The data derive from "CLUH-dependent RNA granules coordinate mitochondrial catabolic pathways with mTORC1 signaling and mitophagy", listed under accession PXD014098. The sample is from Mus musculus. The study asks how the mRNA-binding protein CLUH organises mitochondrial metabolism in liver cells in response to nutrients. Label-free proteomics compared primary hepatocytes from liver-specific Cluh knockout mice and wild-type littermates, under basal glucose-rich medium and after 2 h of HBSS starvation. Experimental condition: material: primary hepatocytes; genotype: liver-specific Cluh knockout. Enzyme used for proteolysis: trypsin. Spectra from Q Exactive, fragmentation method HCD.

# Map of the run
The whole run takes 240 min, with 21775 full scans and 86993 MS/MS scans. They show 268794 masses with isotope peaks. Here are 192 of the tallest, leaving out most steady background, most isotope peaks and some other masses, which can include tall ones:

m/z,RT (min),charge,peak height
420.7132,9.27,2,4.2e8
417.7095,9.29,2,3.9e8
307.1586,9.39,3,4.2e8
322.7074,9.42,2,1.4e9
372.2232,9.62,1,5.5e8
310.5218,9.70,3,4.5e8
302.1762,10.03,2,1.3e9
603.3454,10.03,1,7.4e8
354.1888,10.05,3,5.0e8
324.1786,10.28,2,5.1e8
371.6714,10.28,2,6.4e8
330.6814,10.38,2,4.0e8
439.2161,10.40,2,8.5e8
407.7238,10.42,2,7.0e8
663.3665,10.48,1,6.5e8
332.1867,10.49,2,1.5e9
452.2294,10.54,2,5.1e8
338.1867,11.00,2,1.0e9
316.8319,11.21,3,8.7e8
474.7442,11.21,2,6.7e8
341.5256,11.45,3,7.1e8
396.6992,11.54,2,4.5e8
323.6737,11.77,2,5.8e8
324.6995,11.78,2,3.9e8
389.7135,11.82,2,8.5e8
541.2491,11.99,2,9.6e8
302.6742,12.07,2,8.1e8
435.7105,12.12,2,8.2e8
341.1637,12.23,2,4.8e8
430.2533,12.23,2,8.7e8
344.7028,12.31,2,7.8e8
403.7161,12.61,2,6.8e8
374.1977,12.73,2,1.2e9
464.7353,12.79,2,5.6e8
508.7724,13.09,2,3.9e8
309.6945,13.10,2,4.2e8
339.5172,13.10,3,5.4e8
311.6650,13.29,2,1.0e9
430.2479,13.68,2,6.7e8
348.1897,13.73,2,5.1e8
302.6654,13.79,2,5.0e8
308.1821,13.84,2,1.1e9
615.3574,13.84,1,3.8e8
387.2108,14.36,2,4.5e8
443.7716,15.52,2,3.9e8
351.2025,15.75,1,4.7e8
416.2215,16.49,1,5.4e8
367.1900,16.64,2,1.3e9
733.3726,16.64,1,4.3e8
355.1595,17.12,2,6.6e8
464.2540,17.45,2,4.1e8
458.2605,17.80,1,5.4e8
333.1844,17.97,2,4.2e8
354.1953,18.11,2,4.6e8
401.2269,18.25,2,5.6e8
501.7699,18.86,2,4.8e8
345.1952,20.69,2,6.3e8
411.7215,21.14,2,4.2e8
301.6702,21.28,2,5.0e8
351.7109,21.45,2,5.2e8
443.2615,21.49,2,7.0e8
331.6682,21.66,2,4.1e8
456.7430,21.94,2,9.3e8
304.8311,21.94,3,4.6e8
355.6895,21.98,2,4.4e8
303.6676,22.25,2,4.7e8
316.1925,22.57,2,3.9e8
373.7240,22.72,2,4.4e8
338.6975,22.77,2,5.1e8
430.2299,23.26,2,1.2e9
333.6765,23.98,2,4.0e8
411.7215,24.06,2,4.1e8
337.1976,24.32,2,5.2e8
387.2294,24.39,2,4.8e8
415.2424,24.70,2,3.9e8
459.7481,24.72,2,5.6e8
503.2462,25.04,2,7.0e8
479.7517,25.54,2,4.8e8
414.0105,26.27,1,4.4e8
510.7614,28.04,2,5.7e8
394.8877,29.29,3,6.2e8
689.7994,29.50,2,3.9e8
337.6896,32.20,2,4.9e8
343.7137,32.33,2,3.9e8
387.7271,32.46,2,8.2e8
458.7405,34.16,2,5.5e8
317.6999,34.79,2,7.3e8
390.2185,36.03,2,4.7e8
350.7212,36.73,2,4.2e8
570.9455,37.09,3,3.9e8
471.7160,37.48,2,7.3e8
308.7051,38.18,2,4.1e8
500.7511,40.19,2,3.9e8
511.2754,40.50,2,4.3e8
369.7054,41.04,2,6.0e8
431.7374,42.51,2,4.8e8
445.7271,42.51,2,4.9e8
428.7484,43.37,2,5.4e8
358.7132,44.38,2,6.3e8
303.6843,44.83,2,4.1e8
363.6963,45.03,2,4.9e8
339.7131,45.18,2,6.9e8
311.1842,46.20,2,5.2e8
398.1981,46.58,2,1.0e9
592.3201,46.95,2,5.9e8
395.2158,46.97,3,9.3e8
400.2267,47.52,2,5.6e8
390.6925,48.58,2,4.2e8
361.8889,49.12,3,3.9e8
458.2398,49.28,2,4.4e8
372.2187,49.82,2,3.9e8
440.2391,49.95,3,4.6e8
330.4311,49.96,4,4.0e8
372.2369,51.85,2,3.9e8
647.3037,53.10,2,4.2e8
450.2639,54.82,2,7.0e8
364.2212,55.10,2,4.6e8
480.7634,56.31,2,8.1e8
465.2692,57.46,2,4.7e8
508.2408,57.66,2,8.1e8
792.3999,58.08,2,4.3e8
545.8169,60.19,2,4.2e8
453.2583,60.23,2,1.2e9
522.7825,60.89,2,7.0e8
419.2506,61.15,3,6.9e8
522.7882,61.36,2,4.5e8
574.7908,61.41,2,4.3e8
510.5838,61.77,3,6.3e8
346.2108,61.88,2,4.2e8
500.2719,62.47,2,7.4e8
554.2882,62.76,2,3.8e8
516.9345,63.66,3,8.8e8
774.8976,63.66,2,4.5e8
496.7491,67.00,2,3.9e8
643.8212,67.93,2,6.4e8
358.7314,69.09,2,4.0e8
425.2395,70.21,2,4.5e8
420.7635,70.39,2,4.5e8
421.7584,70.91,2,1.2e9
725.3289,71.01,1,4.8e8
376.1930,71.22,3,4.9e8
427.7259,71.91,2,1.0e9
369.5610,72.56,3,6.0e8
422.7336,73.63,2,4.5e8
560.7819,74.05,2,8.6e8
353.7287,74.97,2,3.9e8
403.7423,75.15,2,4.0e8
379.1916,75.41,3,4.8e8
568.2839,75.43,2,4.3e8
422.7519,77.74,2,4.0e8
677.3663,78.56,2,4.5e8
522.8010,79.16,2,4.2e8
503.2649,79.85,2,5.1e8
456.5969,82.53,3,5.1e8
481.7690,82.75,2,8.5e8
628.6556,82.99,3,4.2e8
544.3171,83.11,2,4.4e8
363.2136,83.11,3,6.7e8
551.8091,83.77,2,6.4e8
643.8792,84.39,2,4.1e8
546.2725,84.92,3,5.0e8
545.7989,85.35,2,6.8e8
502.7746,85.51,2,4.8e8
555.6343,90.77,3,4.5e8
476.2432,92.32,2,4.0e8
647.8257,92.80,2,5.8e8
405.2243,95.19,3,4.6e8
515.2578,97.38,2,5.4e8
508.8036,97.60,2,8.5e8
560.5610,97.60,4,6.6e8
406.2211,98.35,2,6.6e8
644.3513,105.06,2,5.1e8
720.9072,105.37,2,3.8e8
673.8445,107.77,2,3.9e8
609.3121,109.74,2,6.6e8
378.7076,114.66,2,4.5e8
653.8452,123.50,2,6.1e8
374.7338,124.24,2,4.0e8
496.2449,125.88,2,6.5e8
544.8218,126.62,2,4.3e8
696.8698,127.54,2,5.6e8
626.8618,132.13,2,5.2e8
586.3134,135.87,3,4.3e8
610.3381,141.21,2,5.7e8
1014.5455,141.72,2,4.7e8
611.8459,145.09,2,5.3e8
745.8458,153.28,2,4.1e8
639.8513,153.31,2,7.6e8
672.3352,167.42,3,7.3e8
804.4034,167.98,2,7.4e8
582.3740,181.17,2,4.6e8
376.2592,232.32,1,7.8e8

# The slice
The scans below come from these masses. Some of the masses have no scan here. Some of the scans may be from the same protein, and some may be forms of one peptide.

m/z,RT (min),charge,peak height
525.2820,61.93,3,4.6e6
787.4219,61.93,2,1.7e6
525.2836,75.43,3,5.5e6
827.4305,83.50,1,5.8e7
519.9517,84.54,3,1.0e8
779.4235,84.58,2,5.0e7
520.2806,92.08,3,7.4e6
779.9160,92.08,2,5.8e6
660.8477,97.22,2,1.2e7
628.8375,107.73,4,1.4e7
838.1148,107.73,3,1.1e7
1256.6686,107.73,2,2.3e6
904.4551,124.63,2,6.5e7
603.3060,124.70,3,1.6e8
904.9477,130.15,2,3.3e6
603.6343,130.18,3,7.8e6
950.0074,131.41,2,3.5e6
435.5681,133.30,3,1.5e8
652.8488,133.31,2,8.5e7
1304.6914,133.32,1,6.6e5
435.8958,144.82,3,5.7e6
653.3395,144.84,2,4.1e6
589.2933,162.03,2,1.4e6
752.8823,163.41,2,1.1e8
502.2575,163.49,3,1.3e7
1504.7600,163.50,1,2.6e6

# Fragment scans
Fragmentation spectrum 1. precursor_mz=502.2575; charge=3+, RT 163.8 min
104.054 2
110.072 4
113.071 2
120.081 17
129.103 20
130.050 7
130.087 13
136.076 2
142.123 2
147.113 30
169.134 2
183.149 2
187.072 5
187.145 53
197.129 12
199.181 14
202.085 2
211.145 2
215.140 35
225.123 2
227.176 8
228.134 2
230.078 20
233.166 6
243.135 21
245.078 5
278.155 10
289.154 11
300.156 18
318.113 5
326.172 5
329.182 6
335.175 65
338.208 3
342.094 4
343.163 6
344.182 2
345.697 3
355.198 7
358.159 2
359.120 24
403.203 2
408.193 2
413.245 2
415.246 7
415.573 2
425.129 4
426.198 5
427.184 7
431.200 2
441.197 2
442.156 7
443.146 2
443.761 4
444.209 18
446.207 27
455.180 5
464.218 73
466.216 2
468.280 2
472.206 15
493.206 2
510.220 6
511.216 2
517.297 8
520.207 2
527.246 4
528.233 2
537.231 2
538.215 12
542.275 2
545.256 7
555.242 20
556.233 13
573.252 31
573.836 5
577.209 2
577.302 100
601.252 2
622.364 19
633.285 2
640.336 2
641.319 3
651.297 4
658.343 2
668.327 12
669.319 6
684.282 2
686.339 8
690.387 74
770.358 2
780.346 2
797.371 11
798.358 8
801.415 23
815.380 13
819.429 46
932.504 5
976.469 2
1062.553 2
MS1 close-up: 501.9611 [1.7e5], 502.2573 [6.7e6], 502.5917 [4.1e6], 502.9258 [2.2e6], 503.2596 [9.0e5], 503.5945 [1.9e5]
Peptide matches:
- TLNDELEIIEGMK [very strong, 99%]
Protein: 60 kDa heat shock protein, mitochondrial (Hspd1, P63038)
Matched peaks: {"y1": 147.113, "y2": 278.155, "y3": 335.175, "y4": 464.218, "y5": 577.302, "y5++": 289.154, "y6": 690.387, "y6++": 345.697, "y7": 819.429, "b2": 215.140, "b3": 329.182, "b4": 444.209, "b5": 573.252, "b6": 686.339, "b7": 815.380, "y1-H2O": 129.103, "y1-NH3": 130.087, "y4-H2O": 446.207, "y7-H2O": 801.415, "b2-H2O": 197.129, "b4-H2O": 426.198, "b4-NH3": 427.184, "b5-H2O": 555.242, "b6-H2O": 668.327, "b7-H2O": 797.371, "b7-NH3": 798.358, "a2": 187.145, "a5": 545.256, "a6": 658.343, "internal EG": 187.072, "internal II-CO": 199.181, "internal EL-H2O": 225.123, "internal II": 227.176, "internal LN": 228.134, "internal ND": 230.078, "internal EL": 243.135, "internal DE": 245.078, "internal IEG": 300.156, "internal EGM": 318.113, "internal LND": 343.163, "internal DEL": 358.159, "internal NDE": 359.120, "internal IEGM": 431.200, "internal LNDE": 472.206, "M immonium": 104.054}

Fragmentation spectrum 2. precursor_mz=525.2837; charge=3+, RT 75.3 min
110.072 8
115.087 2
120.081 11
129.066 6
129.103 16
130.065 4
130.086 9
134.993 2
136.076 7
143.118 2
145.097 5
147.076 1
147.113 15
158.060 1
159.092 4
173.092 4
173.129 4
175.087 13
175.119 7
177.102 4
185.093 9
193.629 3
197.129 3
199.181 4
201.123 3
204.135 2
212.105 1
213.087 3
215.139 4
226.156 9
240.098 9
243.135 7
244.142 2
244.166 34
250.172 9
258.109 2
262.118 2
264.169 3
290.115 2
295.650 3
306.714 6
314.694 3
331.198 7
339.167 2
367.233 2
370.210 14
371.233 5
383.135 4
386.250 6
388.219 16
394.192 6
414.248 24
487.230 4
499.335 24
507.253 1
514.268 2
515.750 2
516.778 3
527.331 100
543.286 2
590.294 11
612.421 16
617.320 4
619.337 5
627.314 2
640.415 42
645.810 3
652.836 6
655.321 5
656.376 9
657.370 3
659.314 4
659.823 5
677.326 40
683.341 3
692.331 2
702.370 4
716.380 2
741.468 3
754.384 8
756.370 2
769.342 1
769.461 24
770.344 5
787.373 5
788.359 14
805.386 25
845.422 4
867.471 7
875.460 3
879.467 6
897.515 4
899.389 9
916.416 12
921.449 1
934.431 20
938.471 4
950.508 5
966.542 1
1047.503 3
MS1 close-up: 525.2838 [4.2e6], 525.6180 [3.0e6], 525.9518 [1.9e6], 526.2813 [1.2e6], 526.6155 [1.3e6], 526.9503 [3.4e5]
Peptide matches:
- GRTVIIEQSW[Oxidation]GSPK [strong, 90%]
Protein: 60 kDa heat shock protein, mitochondrial (Hspd1, P63038)
Matched peaks: {"y1": 147.113, "y2": 244.166, "y3": 331.198, "y4": 388.219, "y5": 590.294, "y5++": 295.650, "y6": 677.326, "y6++": 339.167, "y7": 805.386, "y8": 934.431, "y9": 1047.503, "b4": 414.248, "b5": 527.331, "b5++": 264.169, "b6": 640.415, "b7": 769.461, "b8": 897.515, "y1-H2O": 129.103, "y1-NH3": 130.086, "y2-H2O": 226.156, "y4-H2O": 370.210, "y6-H2O": 659.314, "y7-H2O": 787.373, "y7-NH3": 788.359, "y7-H2O++": 394.192, "y8-H2O": 916.416, "y9-NH3++": 515.750, "b9-H2O": 966.542, "a4": 386.250, "a5": 499.335, "a6": 612.421, "a7": 741.468, "internal TV-CO": 173.129, "internal SP": 185.093, "internal TV": 201.123, "internal IE-CO": 215.139, "internal EQ-H2O": 240.098, "internal IE": 243.135, "internal EQ": 258.109, "internal SW[Oxidation]-CO": 262.118, "internal SW[Oxidation]": 290.115, "W immonium": 159.092}

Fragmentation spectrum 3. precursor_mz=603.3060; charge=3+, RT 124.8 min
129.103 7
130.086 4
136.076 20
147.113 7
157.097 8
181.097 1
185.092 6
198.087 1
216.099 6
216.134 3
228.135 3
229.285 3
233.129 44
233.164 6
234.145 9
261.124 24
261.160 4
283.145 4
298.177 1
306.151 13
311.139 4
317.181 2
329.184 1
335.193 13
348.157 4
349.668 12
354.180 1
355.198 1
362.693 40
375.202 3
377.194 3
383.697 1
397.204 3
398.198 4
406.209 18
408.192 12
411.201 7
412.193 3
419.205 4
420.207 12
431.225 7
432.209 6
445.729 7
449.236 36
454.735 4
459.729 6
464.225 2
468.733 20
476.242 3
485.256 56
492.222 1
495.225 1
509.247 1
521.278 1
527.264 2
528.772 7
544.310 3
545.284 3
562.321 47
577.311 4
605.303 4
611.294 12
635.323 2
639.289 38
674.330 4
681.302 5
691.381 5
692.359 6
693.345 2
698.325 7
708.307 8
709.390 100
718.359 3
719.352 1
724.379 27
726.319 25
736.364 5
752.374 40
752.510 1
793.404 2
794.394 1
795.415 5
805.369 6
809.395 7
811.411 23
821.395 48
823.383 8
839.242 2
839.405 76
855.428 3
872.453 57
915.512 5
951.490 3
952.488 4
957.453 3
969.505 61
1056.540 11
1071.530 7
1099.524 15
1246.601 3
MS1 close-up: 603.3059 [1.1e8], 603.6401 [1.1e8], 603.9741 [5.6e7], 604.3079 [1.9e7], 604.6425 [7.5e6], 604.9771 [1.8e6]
Peptide matches:
- FDRGYISPYFINTSK [very strong, 99%]
Protein: 60 kDa heat shock protein, mitochondrial (Hspd1, P63038)
Matched peaks: {"y1": 147.113, "y2": 234.145, "y3": 335.193, "y4": 449.236, "y5": 562.321, "y6": 709.390, "y6++": 355.198, "y7": 872.453, "y8": 969.505, "y8++": 485.256, "y9": 1056.540, "y9++": 528.772, "b3": 419.205, "b5": 639.289, "b6": 752.374, "b7": 839.405, "b7++": 420.207, "b8++": 468.733, "b9": 1099.524, "b10": 1246.601, "y1-H2O": 129.103, "y1-NH3": 130.086, "y2-H2O": 216.134, "y3-H2O": 317.181, "y4-H2O": 431.225, "y4-NH3": 432.209, "y5-H2O": 544.310, "y6-H2O": 691.381, "y6-NH3": 692.359, "y7-NH3": 855.428, "y8-H2O": 951.490, "y8-NH3": 952.488, "b5-H2O++": 311.139, "b7-H2O": 821.395, "b7-H2O++": 411.201, "b8-H2O++": 459.729, "a5": 611.294, "a6": 724.379, "a7": 811.411, "a9": 1071.530, "internal SP-CO": 157.097, "internal SP": 185.092, "internal NT-H2O": 198.087, "internal NT": 216.099, "internal IN": 228.135, "internal PY-CO": 233.129, "internal FI-CO": 233.164, "internal PY": 261.124, "internal FI": 261.160, "internal ISP": 298.177, "internal INT": 329.184, "internal SPY": 348.157, "internal FIN": 375.202, "internal RGY": 377.194, "internal PYF": 408.192, "internal DRGY": 492.222, "internal SPYF": 495.225, "internal PYFI": 521.278, "internal PYFIN": 635.323, "internal PYFINT": 736.364, "Y immonium": 136.076}

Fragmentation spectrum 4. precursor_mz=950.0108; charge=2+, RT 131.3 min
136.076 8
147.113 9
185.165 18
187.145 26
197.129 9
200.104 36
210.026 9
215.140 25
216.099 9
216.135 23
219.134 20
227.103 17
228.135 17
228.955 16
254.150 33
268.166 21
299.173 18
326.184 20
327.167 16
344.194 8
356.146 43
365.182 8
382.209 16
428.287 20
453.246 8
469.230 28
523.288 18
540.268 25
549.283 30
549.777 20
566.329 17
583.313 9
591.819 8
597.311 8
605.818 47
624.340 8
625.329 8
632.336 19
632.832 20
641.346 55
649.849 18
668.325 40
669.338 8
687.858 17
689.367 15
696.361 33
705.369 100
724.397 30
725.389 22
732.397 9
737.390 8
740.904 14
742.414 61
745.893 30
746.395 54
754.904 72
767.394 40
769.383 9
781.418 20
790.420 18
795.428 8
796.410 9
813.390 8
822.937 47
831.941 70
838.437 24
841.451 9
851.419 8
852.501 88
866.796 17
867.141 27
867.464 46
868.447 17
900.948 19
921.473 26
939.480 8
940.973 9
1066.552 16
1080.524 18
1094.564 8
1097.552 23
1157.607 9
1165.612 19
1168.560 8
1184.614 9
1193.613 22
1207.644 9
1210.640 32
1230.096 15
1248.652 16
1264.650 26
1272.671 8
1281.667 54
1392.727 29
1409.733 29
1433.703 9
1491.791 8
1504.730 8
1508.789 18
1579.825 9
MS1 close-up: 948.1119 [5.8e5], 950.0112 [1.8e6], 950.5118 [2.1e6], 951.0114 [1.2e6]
Peptide matches:
- QSKPVTTPEEIAQVATIS [very strong, 99%]
Protein: 60 kDa heat shock protein, mitochondrial (Hspd1, P63038)
Matched peaks: {"y2": 219.134, "y11": 1157.607, "b2": 216.099, "b3": 344.194, "b7": 742.414, "b10": 1097.552, "b10++": 549.283, "b11": 1210.640, "b11++": 605.818, "b12": 1281.667, "b12++": 641.346, "b13": 1409.733, "b13++": 705.369, "b14": 1508.789, "b14++": 754.904, "b15": 1579.825, "b15++": 790.420, "b3-H2O": 326.184, "b3-NH3": 327.167, "b5-NH3": 523.288, "b6-NH3": 624.340, "b7-H2O": 724.397, "b7-NH3": 725.389, "b10-NH3": 1080.524, "b10-H2O++": 540.268, "b11-NH3": 1193.613, "b11-NH3++": 597.311, "b12-NH3": 1264.650, "b12-H2O++": 632.336, "b12-NH3++": 632.832, "b13-NH3": 1392.727, "b13-H2O++": 696.361, "b14-NH3": 1491.791, "b14-H2O++": 745.893, "b14-NH3++": 746.395, "b15-H2O++": 781.418, "b16-H2O++": 831.941, "internal TI-CO": 187.145, "internal PV": 197.129, "internal AQ": 200.104, "internal TI": 215.140, "internal SK": 216.135, "internal PE": 227.103, "internal QV": 228.135, "internal AQV": 299.173, "internal PEE": 356.146, "internal PEEI": 469.230, "internal PEEIAQ": 668.325}

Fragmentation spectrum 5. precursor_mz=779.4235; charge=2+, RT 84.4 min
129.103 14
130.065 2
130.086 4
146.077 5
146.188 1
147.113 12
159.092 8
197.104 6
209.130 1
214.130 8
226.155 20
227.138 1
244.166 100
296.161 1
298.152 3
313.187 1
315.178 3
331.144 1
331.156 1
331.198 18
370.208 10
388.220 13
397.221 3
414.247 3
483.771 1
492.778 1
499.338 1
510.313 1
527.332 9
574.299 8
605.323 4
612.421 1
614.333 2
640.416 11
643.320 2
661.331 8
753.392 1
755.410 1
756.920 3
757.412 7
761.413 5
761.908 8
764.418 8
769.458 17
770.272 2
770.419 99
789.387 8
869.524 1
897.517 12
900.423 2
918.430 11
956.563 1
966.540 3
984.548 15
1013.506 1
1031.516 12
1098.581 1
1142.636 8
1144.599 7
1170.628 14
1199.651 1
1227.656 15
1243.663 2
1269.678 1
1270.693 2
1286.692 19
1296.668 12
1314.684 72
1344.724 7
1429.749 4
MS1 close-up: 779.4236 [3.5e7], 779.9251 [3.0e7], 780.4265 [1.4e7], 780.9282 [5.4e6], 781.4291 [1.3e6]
Compared with scan 2, the neutral mass is about 16.00 Da lighter. The peaks in common include scan 2's b5, b6, b7, b8, y1, y2, y3 and y4. Shifted by that mass: that scan's y5 to 574.299, y6 to 661.331, y7 to 789.387, y8 to 918.430, y9 to 1031.516.
Peptide matches:
- GRTVIIEQSWGSPK [very strong, 99%]
Protein: 60 kDa heat shock protein, mitochondrial (Hspd1, P63038)
Matched peaks: {"y1": 147.113, "y2": 244.166, "y3": 331.198, "y4": 388.220, "y5": 574.299, "y6": 661.331, "y7": 789.387, "y8": 918.430, "y9": 1031.516, "y10": 1144.599, "y11": 1243.663, "y12": 1344.724, "b2": 214.130, "b3": 315.178, "b4": 414.247, "b5": 527.332, "b6": 640.416, "b7": 769.458, "b8": 897.517, "b9": 984.548, "b9++": 492.778, "b10": 1170.628, "b11": 1227.656, "b11++": 614.333, "b12": 1314.684, "y1-H2O": 129.103, "y1-NH3": 130.086, "y2-H2O": 226.155, "y2-NH3": 227.138, "y3-H2O": 313.187, "y4-H2O": 370.208, "y6-H2O": 643.320, "y8-H2O": 900.423, "y9-H2O": 1013.506, "b2-NH3": 197.104, "b3-NH3": 298.152, "b4-NH3": 397.221, "b9-H2O": 966.540, "b9-H2O++": 483.771, "b11-H2O++": 605.323, "b12-H2O": 1296.668, "a5": 499.338, "a6": 612.421, "a8": 869.524, "a10": 1142.636, "a11": 1199.651, "a12": 1286.692, "precursor-H2O++": 770.419, "W immonium": 159.092}

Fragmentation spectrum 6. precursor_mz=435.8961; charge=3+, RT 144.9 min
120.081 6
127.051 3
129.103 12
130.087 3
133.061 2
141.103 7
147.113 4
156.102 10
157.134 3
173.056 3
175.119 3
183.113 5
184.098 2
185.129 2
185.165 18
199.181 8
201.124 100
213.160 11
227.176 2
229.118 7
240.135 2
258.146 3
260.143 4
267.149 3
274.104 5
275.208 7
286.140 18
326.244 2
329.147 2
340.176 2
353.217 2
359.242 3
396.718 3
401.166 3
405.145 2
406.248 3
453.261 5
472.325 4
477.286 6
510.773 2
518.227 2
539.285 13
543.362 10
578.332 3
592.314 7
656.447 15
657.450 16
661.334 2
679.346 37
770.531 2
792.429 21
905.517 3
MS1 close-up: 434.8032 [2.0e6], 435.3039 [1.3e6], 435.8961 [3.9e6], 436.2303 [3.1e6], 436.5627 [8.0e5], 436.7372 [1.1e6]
Peptide matches:
- DIGN[Deamidated]IISDAMKK [very strong, 99%]
Protein: 60 kDa heat shock protein, mitochondrial (Hspd1, P63038)
Matched peaks: {"y1": 147.113, "y2": 275.208, "y3": 406.248, "y4": 477.286, "y5": 592.314, "y6": 679.346, "y6++": 340.176, "y7": 792.429, "y7++": 396.718, "y8": 905.517, "y8++": 453.261, "y9++": 510.773, "y10++": 539.285, "b2": 229.118, "b3": 286.140, "b4": 401.166, "y1-H2O": 129.103, "y1-NH3": 130.087, "y6-H2O": 661.334, "a2": 201.124, "a3": 258.146, "internal GN[Deamidated]": 173.056, "internal II-CO": 199.181, "internal II": 227.176, "internal MK": 260.143, "internal SDA": 274.104, "internal SDAM": 405.145}

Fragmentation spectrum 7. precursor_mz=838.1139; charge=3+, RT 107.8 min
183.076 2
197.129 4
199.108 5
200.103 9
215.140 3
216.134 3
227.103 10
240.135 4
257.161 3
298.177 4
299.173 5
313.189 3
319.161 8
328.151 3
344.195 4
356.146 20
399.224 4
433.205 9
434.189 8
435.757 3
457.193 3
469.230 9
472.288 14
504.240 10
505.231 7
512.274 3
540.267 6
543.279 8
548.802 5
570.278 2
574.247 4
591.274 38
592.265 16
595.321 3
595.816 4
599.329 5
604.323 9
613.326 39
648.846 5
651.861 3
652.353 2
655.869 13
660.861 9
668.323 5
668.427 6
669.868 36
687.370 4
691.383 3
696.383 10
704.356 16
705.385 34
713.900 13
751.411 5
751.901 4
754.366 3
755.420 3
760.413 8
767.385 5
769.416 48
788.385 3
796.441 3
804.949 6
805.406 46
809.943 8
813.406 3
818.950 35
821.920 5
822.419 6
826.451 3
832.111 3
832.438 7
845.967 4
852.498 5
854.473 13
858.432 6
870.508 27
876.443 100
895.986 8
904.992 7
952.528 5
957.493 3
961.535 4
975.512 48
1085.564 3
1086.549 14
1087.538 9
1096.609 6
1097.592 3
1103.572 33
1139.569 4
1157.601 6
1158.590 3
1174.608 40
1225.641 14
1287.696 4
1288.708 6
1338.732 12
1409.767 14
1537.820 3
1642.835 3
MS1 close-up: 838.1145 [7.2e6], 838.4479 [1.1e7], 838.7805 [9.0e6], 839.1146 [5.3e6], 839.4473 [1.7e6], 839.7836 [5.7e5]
Peptide matches:
- KQSKPVTTPEEIAQVATISANGDK [very strong, 99%]
Protein: 60 kDa heat shock protein, mitochondrial (Hspd1, P63038)
Matched peaks: {"y3": 319.161, "y4": 433.205, "y5": 504.240, "y6": 591.274, "y7": 704.356, "y8": 805.406, "y9": 876.443, "y10": 975.512, "y11": 1103.572, "y12": 1174.608, "y13": 1287.696, "y16": 1642.835, "y16++": 821.920, "b2": 257.161, "b3": 344.195, "b4": 472.288, "b8": 870.508, "b8++": 435.757, "b10": 1096.609, "b10++": 548.802, "b11": 1225.641, "b11++": 613.326, "b12": 1338.732, "b12++": 669.868, "b13": 1409.767, "b13++": 705.385, "b14": 1537.820, "b14++": 769.416, "b15++": 818.950, "b16++": 854.473, "b17++": 904.992, "b18++": 961.535, "b21++": 1097.592, "y6-NH3": 574.247, "y8-NH3": 788.385, "y9-H2O": 858.432, "y10-H2O": 957.493, "y11-H2O": 1085.564, "y11-NH3": 1086.549, "y11-H2O++": 543.279, "y16-NH3++": 813.406, "b2-NH3": 240.135, "b8-H2O": 852.498, "b11-H2O++": 604.323, "b12-H2O++": 660.861, "b13-H2O++": 696.383, "b14-H2O++": 760.413, "b15-H2O++": 809.943, "b17-H2O++": 895.986, "b18-H2O++": 952.528, "precursor-H2O+++": 832.111, "precursor-NH3+++": 832.438, "internal PV": 197.129, "internal TP": 199.108, "internal AQ": 200.103, "internal TI": 215.140, "internal SK": 216.134, "internal PE": 227.103, "internal PVT": 298.177, "internal AQV": 299.173, "internal SKP": 313.189, "internal TPE": 328.151, "internal PEE": 356.146, "internal PVTT": 399.224, "internal TPEE": 457.193, "internal PEEI": 469.230, "internal PEEIA": 540.267, "internal PEEIAQ": 668.323, "y16++ M+1": 822.419, "y13 M+1": 1288.708}

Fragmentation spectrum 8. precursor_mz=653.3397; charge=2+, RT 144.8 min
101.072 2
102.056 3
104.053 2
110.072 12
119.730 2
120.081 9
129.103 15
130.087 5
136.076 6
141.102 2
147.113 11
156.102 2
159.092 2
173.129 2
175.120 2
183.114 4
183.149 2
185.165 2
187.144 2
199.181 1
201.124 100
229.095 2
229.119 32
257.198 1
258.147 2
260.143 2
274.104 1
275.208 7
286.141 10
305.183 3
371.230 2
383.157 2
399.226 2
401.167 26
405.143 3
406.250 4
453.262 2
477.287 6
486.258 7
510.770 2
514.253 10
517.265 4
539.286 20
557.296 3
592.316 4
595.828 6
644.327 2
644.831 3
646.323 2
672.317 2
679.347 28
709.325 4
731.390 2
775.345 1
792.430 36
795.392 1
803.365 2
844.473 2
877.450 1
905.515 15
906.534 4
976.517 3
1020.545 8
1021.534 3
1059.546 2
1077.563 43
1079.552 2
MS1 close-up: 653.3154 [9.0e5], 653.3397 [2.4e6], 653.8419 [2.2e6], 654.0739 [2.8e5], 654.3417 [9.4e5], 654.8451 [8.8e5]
Same neutral mass as scan 6, at another charge and at about the same time. The peaks in common include scan 6's y4, y5, y6, y7, y8, y8++, y9++ and y10++.
Peptide matches:
- DIGN[Deamidated]IISDAMKK [very strong, 99%]
Protein: 60 kDa heat shock protein, mitochondrial (Hspd1, P63038)
Matched peaks: {"y1": 147.113, "y2": 275.208, "y3": 406.250, "y4": 477.287, "y5": 592.316, "y6": 679.347, "y7": 792.430, "y8": 905.515, "y8++": 453.262, "y9": 1020.545, "y9++": 510.770, "y10": 1077.563, "y10++": 539.286, "y11++": 595.828, "b2": 229.119, "b3": 286.141, "b4": 401.167, "b5": 514.253, "y1-H2O": 129.103, "y1-NH3": 130.087, "y2-H2O": 257.198, "y10-H2O": 1059.546, "b4-H2O": 383.157, "a2": 201.124, "a3": 258.147, "a5": 486.258, "precursor-NH3++": 644.831, "internal MK": 260.143, "internal SDA": 274.104, "internal IGN[Deamidated]I": 399.226, "internal SDAM": 405.143, "M immonium": 104.053}

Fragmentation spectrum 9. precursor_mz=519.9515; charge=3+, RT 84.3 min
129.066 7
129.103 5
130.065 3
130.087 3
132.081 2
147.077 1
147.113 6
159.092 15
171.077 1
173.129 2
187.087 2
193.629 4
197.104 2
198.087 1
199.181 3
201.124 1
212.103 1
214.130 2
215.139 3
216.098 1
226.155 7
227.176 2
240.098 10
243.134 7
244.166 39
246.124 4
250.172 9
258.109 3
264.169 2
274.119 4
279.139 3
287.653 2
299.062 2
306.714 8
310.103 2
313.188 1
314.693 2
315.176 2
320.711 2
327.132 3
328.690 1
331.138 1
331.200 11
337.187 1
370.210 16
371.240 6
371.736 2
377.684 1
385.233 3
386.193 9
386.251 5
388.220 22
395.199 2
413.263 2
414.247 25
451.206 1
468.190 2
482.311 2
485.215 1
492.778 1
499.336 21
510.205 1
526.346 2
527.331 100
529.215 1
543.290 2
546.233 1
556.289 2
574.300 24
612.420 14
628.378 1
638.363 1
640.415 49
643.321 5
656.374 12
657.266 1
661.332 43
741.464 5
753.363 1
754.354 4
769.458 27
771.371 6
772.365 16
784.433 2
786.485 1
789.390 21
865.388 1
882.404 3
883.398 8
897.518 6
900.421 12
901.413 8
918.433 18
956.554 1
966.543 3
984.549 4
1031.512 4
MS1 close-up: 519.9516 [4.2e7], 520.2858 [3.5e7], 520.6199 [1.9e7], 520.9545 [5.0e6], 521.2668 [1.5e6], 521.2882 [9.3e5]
Same neutral mass as scan 5, in a different charge state and at about the same time. Recurring here: scan 5's y2, y3, y4, y5, y6, y7, y8 and y9.
Peptide matches:
- GRTVIIEQSWGSPK [very strong, 99%]
Protein: 60 kDa heat shock protein, mitochondrial (Hspd1, P63038)
Matched peaks: {"y1": 147.113, "y2": 244.166, "y3": 331.200, "y4": 388.220, "y5": 574.300, "y5++": 287.653, "y6": 661.332, "y7": 789.390, "y7++": 395.199, "y8": 918.433, "y9": 1031.512, "b2": 214.130, "b3": 315.176, "b4": 414.247, "b5": 527.331, "b5++": 264.169, "b6": 640.415, "b6++": 320.711, "b7": 769.458, "b7++": 385.233, "b8": 897.518, "b9": 984.549, "b9++": 492.778, "y1-H2O": 129.103, "y1-NH3": 130.087, "y2-H2O": 226.155, "y3-H2O": 313.188, "y4-H2O": 370.210, "y5-H2O": 556.289, "y5-NH3++": 279.139, "y6-H2O": 643.321, "y7-NH3": 772.365, "y7-H2O++": 386.193, "y8-H2O": 900.421, "y8-NH3": 901.413, "y8-NH3++": 451.206, "b2-NH3": 197.104, "b9-H2O": 966.543, "a4": 386.251, "a5": 499.336, "a6": 612.420, "a7": 741.464, "a9": 956.554, "internal TV-CO": 173.129, "internal QS-H2O": 198.087, "internal II-CO": 199.181, "internal TV": 201.124, "internal IE-CO": 215.139, "internal QS": 216.098, "internal II": 227.176, "internal EQ-H2O": 240.098, "internal IE": 243.134, "internal SW-CO": 246.124, "internal EQ": 258.109, "internal SW": 274.119, "internal SWG": 331.138, "W immonium": 159.092}

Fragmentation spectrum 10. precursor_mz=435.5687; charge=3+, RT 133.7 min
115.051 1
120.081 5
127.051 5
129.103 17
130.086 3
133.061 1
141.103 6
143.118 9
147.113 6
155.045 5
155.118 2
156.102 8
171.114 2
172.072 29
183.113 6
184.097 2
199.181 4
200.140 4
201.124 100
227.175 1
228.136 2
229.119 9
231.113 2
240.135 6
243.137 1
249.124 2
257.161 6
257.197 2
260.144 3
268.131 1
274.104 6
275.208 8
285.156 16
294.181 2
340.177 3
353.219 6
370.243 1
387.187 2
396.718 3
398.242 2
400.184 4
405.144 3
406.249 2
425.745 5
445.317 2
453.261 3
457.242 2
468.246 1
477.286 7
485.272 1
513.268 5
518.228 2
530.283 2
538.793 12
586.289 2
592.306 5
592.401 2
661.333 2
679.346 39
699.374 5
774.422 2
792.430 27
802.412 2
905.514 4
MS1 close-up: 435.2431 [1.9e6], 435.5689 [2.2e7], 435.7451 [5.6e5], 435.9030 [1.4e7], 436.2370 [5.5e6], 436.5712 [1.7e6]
Against scan 8, this peptide measures about 0.98 Da lighter. Shared peaks include that scan's y1, y2, y3, y4, y6, y7, y8 and y8++. Moved by the same mass, divided by the ion's charge: scan 8's b4 to 400.184, b5 to 513.268, y10++ to 538.793.
Peptide matches:
- DIGNIISDAMKK [very strong, 99%]
Protein: 60 kDa heat shock protein, mitochondrial (Hspd1, P63038)
Matched peaks: {"y1": 147.113, "y2": 275.208, "y3": 406.249, "y4": 477.286, "y6": 679.346, "y6++": 340.177, "y7": 792.430, "y7++": 396.718, "y8": 905.514, "y8++": 453.261, "y10++": 538.793, "b2": 229.119, "b4": 400.184, "b5": 513.268, "y1-H2O": 129.103, "y1-NH3": 130.086, "y2-H2O": 257.197, "y6-H2O": 661.333, "y7-H2O": 774.422, "y10-NH3++": 530.283, "b3-H2O": 268.131, "a2": 201.124, "a5": 485.272, "internal IG-CO": 143.118, "internal IG": 171.114, "internal GN": 172.072, "internal II-CO": 199.181, "internal NI-CO": 200.140, "internal II": 227.175, "internal NI": 228.136, "internal MK": 260.144, "internal SDA": 274.104, "internal IGN": 285.156, "internal ISDA": 387.187, "internal IGNI": 398.242, "internal SDAM": 405.144}

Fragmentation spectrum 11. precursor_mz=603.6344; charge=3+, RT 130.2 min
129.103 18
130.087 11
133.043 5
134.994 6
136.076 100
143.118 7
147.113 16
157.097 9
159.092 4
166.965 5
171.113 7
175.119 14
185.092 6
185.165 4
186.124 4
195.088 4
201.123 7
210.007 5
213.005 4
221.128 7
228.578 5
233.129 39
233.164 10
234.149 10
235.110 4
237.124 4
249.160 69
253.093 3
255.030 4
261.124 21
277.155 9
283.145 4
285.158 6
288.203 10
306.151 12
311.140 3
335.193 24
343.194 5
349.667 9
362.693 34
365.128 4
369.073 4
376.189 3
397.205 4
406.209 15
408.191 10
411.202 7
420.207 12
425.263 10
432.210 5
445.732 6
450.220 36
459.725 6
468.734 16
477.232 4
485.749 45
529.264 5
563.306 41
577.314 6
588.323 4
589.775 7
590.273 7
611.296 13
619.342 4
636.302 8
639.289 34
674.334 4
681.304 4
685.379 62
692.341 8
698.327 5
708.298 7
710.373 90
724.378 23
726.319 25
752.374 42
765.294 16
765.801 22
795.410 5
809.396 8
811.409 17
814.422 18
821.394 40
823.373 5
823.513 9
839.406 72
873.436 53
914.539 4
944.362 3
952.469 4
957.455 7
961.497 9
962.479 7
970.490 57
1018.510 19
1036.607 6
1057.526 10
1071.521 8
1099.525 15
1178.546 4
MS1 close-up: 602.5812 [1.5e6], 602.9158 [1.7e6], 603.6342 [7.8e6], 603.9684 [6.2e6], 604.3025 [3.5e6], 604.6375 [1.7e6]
Compared with scan 3, the neutral mass is about 0.99 Da heavier. Shared peaks include that scan's b6, b7, b7++, b8++, b9, y1, y2 and y3. Shifted by that mass: scan 3's y4 to 450.220, y5 to 563.306, y6 to 710.373, y7 to 873.436, y8 to 970.490.
Peptide matches:
- FDRGYISPYFIN[Deamidated]TSK [very strong, 99%]
Protein: 60 kDa heat shock protein, mitochondrial (Hspd1, P63038)
Matched peaks: {"y1": 147.113, "y2": 234.149, "y3": 335.193, "y4": 450.220, "y5": 563.306, "y6": 710.373, "y7": 873.436, "y8": 970.490, "y8++": 485.749, "y9": 1057.526, "y9++": 529.264, "b5": 639.289, "b6": 752.374, "b7": 839.406, "b7++": 420.207, "b8++": 468.734, "b9": 1099.525, "y1-H2O": 129.103, "y1-NH3": 130.087, "y4-H2O": 432.210, "y8-NH3++": 477.232, "b5-H2O++": 311.140, "b7-H2O": 821.394, "b7-H2O++": 411.202, "b8-H2O++": 459.725, "a2": 235.110, "a5": 611.296, "a6": 724.378, "a7": 811.409, "a9": 1071.521, "internal SP-CO": 157.097, "internal SP": 185.092, "internal IS": 201.123, "internal PY-CO": 233.129, "internal YI-CO": 249.160, "internal PY": 261.124, "internal YI": 277.155, "internal FIN[Deamidated]": 376.189, "internal PYF": 408.191, "internal PYFIN[Deamidated]": 636.302, "Y immonium": 136.076}

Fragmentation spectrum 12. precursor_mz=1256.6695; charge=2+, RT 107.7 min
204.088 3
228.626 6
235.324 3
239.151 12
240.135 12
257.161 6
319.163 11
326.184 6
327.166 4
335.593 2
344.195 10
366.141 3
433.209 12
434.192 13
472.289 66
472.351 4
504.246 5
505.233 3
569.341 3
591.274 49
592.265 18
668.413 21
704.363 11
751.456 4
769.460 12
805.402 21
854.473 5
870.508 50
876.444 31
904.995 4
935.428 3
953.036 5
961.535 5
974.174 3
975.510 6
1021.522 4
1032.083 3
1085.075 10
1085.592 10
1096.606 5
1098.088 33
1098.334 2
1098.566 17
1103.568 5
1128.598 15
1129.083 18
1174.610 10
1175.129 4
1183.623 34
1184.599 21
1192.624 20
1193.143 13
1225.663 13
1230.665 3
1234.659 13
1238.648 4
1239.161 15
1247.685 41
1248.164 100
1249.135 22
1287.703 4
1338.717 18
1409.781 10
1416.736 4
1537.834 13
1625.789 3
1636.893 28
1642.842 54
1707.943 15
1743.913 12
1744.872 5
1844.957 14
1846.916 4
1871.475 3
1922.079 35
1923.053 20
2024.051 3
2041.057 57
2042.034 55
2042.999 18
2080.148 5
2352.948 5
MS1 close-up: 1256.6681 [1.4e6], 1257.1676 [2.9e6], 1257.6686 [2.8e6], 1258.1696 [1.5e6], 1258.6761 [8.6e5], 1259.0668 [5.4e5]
The same neutral mass as scan 7, at another charge and at about the same time. Recurring here: that scan's y7, y8, y9, y10, y11, y12, y13 and y16.
Peptide matches:
- KQSKPVTTPEEIAQVATISANGDK [very strong, 99%]
Protein: 60 kDa heat shock protein, mitochondrial (Hspd1, P63038)
Matched peaks: {"y3": 319.163, "y4": 433.209, "y5": 504.246, "y6": 591.274, "y7": 704.363, "y8": 805.402, "y9": 876.444, "y10": 975.510, "y11": 1103.568, "y12": 1174.610, "y13": 1287.703, "y14": 1416.736, "y16": 1642.842, "y17": 1743.913, "y18": 1844.957, "y20": 2041.057, "y21++": 1085.075, "y22++": 1128.598, "y23++": 1192.624, "b2": 257.161, "b3": 344.195, "b4": 472.289, "b5": 569.341, "b6": 668.413, "b7": 769.460, "b8": 870.508, "b10": 1096.606, "b11": 1225.663, "b12": 1338.717, "b13": 1409.781, "b14": 1537.834, "b15": 1636.893, "b16": 1707.943, "b16++": 854.473, "b17++": 904.995, "b18": 1922.079, "b18++": 961.535, "b20": 2080.148, "b23++": 1183.623, "y16-NH3": 1625.789, "y20-NH3": 2024.051, "b2-H2O": 239.151, "b2-NH3": 240.135, "b3-H2O": 326.184, "b3-NH3": 327.166, "b7-H2O": 751.456, "b18-NH3++": 953.036, "b23-NH3++": 1175.129, "precursor-H2O++": 1247.685, "precursor-NH3++": 1248.164}

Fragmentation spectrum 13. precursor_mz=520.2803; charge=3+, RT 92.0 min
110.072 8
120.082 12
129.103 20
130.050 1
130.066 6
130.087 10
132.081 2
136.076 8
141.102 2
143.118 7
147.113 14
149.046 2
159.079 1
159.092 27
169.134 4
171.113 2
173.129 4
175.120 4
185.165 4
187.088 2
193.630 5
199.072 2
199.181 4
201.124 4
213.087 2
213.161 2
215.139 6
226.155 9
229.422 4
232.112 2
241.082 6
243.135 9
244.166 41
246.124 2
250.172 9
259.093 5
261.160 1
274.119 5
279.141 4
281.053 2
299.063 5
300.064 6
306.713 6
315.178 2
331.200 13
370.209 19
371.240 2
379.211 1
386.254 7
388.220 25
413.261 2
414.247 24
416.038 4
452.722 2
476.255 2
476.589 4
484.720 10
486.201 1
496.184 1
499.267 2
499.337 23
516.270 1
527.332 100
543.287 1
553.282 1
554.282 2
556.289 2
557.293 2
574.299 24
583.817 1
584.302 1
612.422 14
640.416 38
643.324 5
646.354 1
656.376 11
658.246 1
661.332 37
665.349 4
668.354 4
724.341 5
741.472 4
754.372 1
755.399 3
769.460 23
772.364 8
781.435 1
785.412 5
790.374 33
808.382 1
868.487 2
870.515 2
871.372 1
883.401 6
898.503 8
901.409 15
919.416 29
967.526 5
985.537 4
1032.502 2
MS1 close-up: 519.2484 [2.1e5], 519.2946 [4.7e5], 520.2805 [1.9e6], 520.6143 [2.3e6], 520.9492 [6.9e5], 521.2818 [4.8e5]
Against scan 9, this peptide measures about 0.99 Da heavier. The peaks in common include scan 9's b6, b7, y1, y2, y3, y4, y5 and y6. Moved by the same mass: that scan's b8 to 898.503, b9 to 985.537, y7 to 790.374, y8 to 919.416, y9 to 1032.502.
Peptide matches:
- GRTVIIEQ[Deamidated]SWGSPK [very strong, 99%]
Protein: 60 kDa heat shock protein, mitochondrial (Hspd1, P63038)
Matched peaks: {"y1": 147.113, "y2": 244.166, "y3": 331.200, "y4": 388.220, "y5": 574.299, "y6": 661.332, "y7": 790.374, "y8": 919.416, "y9": 1032.502, "b3": 315.178, "b4": 414.247, "b5": 527.332, "b6": 640.416, "b7": 769.460, "b8": 898.503, "b9": 985.537, "y1-H2O": 129.103, "y1-NH3": 130.087, "y2-H2O": 226.155, "y4-H2O": 370.209, "y5-H2O": 556.289, "y5-NH3++": 279.141, "y6-H2O": 643.324, "y7-H2O": 772.364, "y8-H2O": 901.409, "b9-H2O": 967.526, "a4": 386.254, "a5": 499.337, "a6": 612.422, "internal TV-CO": 173.129, "internal VI-CO": 185.165, "internal TV": 201.124, "internal VI": 213.161, "internal IE-CO": 215.139, "internal EQ[Deamidated]-H2O": 241.082, "internal IE": 243.135, "internal SW-CO": 246.124, "internal EQ[Deamidated]": 259.093, "internal SW": 274.119, "W immonium": 159.092}

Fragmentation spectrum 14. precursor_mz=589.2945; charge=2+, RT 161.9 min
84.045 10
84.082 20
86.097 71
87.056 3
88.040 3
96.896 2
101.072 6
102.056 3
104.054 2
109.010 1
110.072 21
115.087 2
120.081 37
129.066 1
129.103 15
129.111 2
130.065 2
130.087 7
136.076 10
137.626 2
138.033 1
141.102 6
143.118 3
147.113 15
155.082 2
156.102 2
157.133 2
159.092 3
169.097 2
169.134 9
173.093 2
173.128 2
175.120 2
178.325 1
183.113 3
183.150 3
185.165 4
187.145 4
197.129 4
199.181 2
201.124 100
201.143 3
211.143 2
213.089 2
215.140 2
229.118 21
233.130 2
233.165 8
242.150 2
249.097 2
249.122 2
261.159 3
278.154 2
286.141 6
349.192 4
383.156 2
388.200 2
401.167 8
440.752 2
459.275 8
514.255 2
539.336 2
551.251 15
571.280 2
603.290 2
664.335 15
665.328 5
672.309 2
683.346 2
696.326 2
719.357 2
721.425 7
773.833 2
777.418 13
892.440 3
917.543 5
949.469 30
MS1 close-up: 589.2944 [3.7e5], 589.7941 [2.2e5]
Against scan 8, the neutral mass is about 128.09 Da lighter. The peaks in common include that scan's b2, b3, b4, b5 and y1. Shifted by that mass: scan 8's y3 to 278.154 (y2 here), y4 to 349.192 (y3 here), y6 to 551.251 (y5 here), y7 to 664.335 (y6 here), y8 to 777.418 (y7 here).
Peptide matches:
- DIGN[Deamidated]IISDAMK [very strong, 99%]
Protein: 60 kDa heat shock protein, mitochondrial (Hspd1, P63038)
Matched peaks: {"y1": 147.113, "y2": 278.154, "y3": 349.192, "y5": 551.251, "y6": 664.335, "y7": 777.418, "y8": 892.440, "y9": 949.469, "b2": 229.118, "b3": 286.141, "b4": 401.167, "b5": 514.255, "y1-H2O": 129.103, "y1-NH3": 130.087, "b4-H2O": 383.156, "a1": 88.040, "a2": 201.124, "K-NH3 immonium": 84.082, "L/I immonium": 86.097, "M immonium": 104.054}

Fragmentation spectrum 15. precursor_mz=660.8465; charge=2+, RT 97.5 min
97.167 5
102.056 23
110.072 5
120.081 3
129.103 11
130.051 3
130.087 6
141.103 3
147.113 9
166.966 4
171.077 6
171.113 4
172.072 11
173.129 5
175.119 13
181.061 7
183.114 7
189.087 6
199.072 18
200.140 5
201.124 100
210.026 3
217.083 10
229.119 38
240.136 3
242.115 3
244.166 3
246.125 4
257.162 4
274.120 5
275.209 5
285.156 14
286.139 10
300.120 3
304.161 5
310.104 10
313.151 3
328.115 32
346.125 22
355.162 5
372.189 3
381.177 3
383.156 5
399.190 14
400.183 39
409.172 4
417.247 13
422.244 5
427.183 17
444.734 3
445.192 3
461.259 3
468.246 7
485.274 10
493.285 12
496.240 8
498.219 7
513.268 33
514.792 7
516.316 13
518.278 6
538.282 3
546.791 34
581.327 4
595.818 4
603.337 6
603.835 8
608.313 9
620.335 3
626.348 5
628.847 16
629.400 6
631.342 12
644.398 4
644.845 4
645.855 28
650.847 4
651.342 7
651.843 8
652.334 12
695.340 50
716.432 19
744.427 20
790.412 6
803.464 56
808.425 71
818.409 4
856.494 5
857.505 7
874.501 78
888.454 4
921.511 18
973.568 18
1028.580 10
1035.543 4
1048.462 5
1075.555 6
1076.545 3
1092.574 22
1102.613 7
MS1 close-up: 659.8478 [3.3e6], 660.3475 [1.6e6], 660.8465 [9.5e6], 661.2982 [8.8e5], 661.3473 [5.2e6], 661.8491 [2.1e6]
Relative to scan 10, this peptide measures about 15.99 Da heavier. Recurring here: scan 10's b2, b4, b5, y1 and y2. Moved by the same mass: scan 10's y3 to 422.244, y4 to 493.285, y6 to 695.340, y7 to 808.425, y8 to 921.511.
Peptide matches:
- DIGNIISDAM[Oxidation]KK [very strong, 99%]
Protein: 60 kDa heat shock protein, mitochondrial (Hspd1, P63038)
Matched peaks: {"y1": 147.113, "y2": 275.209, "y3": 422.244, "y4": 493.285, "y5": 608.313, "y6": 695.340, "y7": 808.425, "y8": 921.511, "y8++": 461.259, "y9": 1035.543, "y9++": 518.278, "y10": 1092.574, "y10++": 546.791, "y11++": 603.337, "b2": 229.119, "b3": 286.139, "b4": 400.183, "b5": 513.268, "b6": 626.348, "y1-H2O": 129.103, "y1-NH3": 130.087, "y6-CH4SO": 631.342, "y7-CH4SO": 744.427, "y7-H2O": 790.412, "y8-CH4SO": 857.505, "y10-CH4SO": 1028.580, "y10-NH3": 1075.555, "y10-CH4SO++": 514.792, "y10-NH3++": 538.282, "b4-NH3": 383.156, "b5-NH3": 496.240, "a2": 201.124, "a4": 372.189, "a5": 485.274, "precursor-CH4SO++": 628.847, "precursor-H2O++": 651.843, "precursor-NH3++": 652.334, "internal IG": 171.113, "internal GN": 172.072, "internal IGN": 285.156, "y11++ M+1": 603.835}

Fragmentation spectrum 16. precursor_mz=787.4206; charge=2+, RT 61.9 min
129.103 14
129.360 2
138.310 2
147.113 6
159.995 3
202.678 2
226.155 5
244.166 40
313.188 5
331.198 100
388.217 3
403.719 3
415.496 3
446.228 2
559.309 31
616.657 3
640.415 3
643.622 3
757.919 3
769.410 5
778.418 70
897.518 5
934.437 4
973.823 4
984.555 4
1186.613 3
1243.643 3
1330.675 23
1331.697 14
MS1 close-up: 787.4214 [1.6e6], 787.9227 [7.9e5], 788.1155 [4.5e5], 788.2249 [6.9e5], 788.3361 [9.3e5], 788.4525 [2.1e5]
The same neutral mass as scan 2, at another charge, but 13 min earlier. Recurring here: that scan's b6, b8, y1, y2, y3, y4 and y8.
Peptide matches:
- GRTVIIEQSW[Oxidation]GSPK [strong, 90%]
Protein: 60 kDa heat shock protein, mitochondrial (Hspd1, P63038)
Matched peaks: {"y1": 147.113, "y2": 244.166, "y3": 331.198, "y4": 388.217, "y8": 934.437, "b6": 640.415, "b8": 897.518, "b9": 984.555, "b10": 1186.613, "b11": 1243.643, "b12": 1330.675, "y1-H2O": 129.103, "y2-H2O": 226.155, "y3-H2O": 313.188, "precursor-H2O++": 778.418}

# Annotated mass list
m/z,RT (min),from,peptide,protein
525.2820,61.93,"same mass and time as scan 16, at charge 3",GRTVIIEQSW[Oxidation]GSPK,Hspd1
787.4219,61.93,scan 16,GRTVIIEQSW[Oxidation]GSPK,Hspd1
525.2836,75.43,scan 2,GRTVIIEQSW[Oxidation]GSPK,Hspd1
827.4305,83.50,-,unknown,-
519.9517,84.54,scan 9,GRTVIIEQSWGSPK,Hspd1
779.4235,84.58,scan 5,GRTVIIEQSWGSPK,Hspd1
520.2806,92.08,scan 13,GRTVIIEQ[Deamidated]SWGSPK,Hspd1
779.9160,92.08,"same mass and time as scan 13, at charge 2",GRTVIIEQ[Deamidated]SWGSPK,Hspd1
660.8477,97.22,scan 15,DIGNIISDAM[Oxidation]KK,Hspd1
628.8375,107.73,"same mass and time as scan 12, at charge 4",KQSKPVTTPEEIAQVATISANGDK,Hspd1
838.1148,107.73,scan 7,KQSKPVTTPEEIAQVATISANGDK,Hspd1
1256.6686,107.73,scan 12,KQSKPVTTPEEIAQVATISANGDK,Hspd1
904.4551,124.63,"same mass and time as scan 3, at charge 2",FDRGYISPYFINTSK,Hspd1
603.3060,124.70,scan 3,FDRGYISPYFINTSK,Hspd1
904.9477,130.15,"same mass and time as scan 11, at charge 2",FDRGYISPYFIN[Deamidated]TSK,Hspd1
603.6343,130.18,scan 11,FDRGYISPYFIN[Deamidated]TSK,Hspd1
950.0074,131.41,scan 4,QSKPVTTPEEIAQVATIS,Hspd1
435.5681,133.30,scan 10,DIGNIISDAMKK,Hspd1
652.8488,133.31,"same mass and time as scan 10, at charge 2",DIGNIISDAMKK,Hspd1
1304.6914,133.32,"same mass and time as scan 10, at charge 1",DIGNIISDAMKK,Hspd1
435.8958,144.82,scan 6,DIGN[Deamidated]IISDAMKK,Hspd1
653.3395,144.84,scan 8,DIGN[Deamidated]IISDAMKK,Hspd1
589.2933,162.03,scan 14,DIGN[Deamidated]IISDAMK,Hspd1
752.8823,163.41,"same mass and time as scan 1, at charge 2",TLNDELEIIEGMK,Hspd1
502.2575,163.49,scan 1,TLNDELEIIEGMK,Hspd1
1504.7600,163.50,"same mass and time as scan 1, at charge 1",TLNDELEIIEGMK,Hspd1

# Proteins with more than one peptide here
- Scans 1, 2, 3, 4, 5, 6, 7, 8, 9, 10, 11, 12, 13, 14, 15 and 16: 7 peptides of 60 kDa heat shock protein, mitochondrial (Hspd1, P63038). These scans cover residues 59-72, 157-192 and 206-233 of its 573 residues.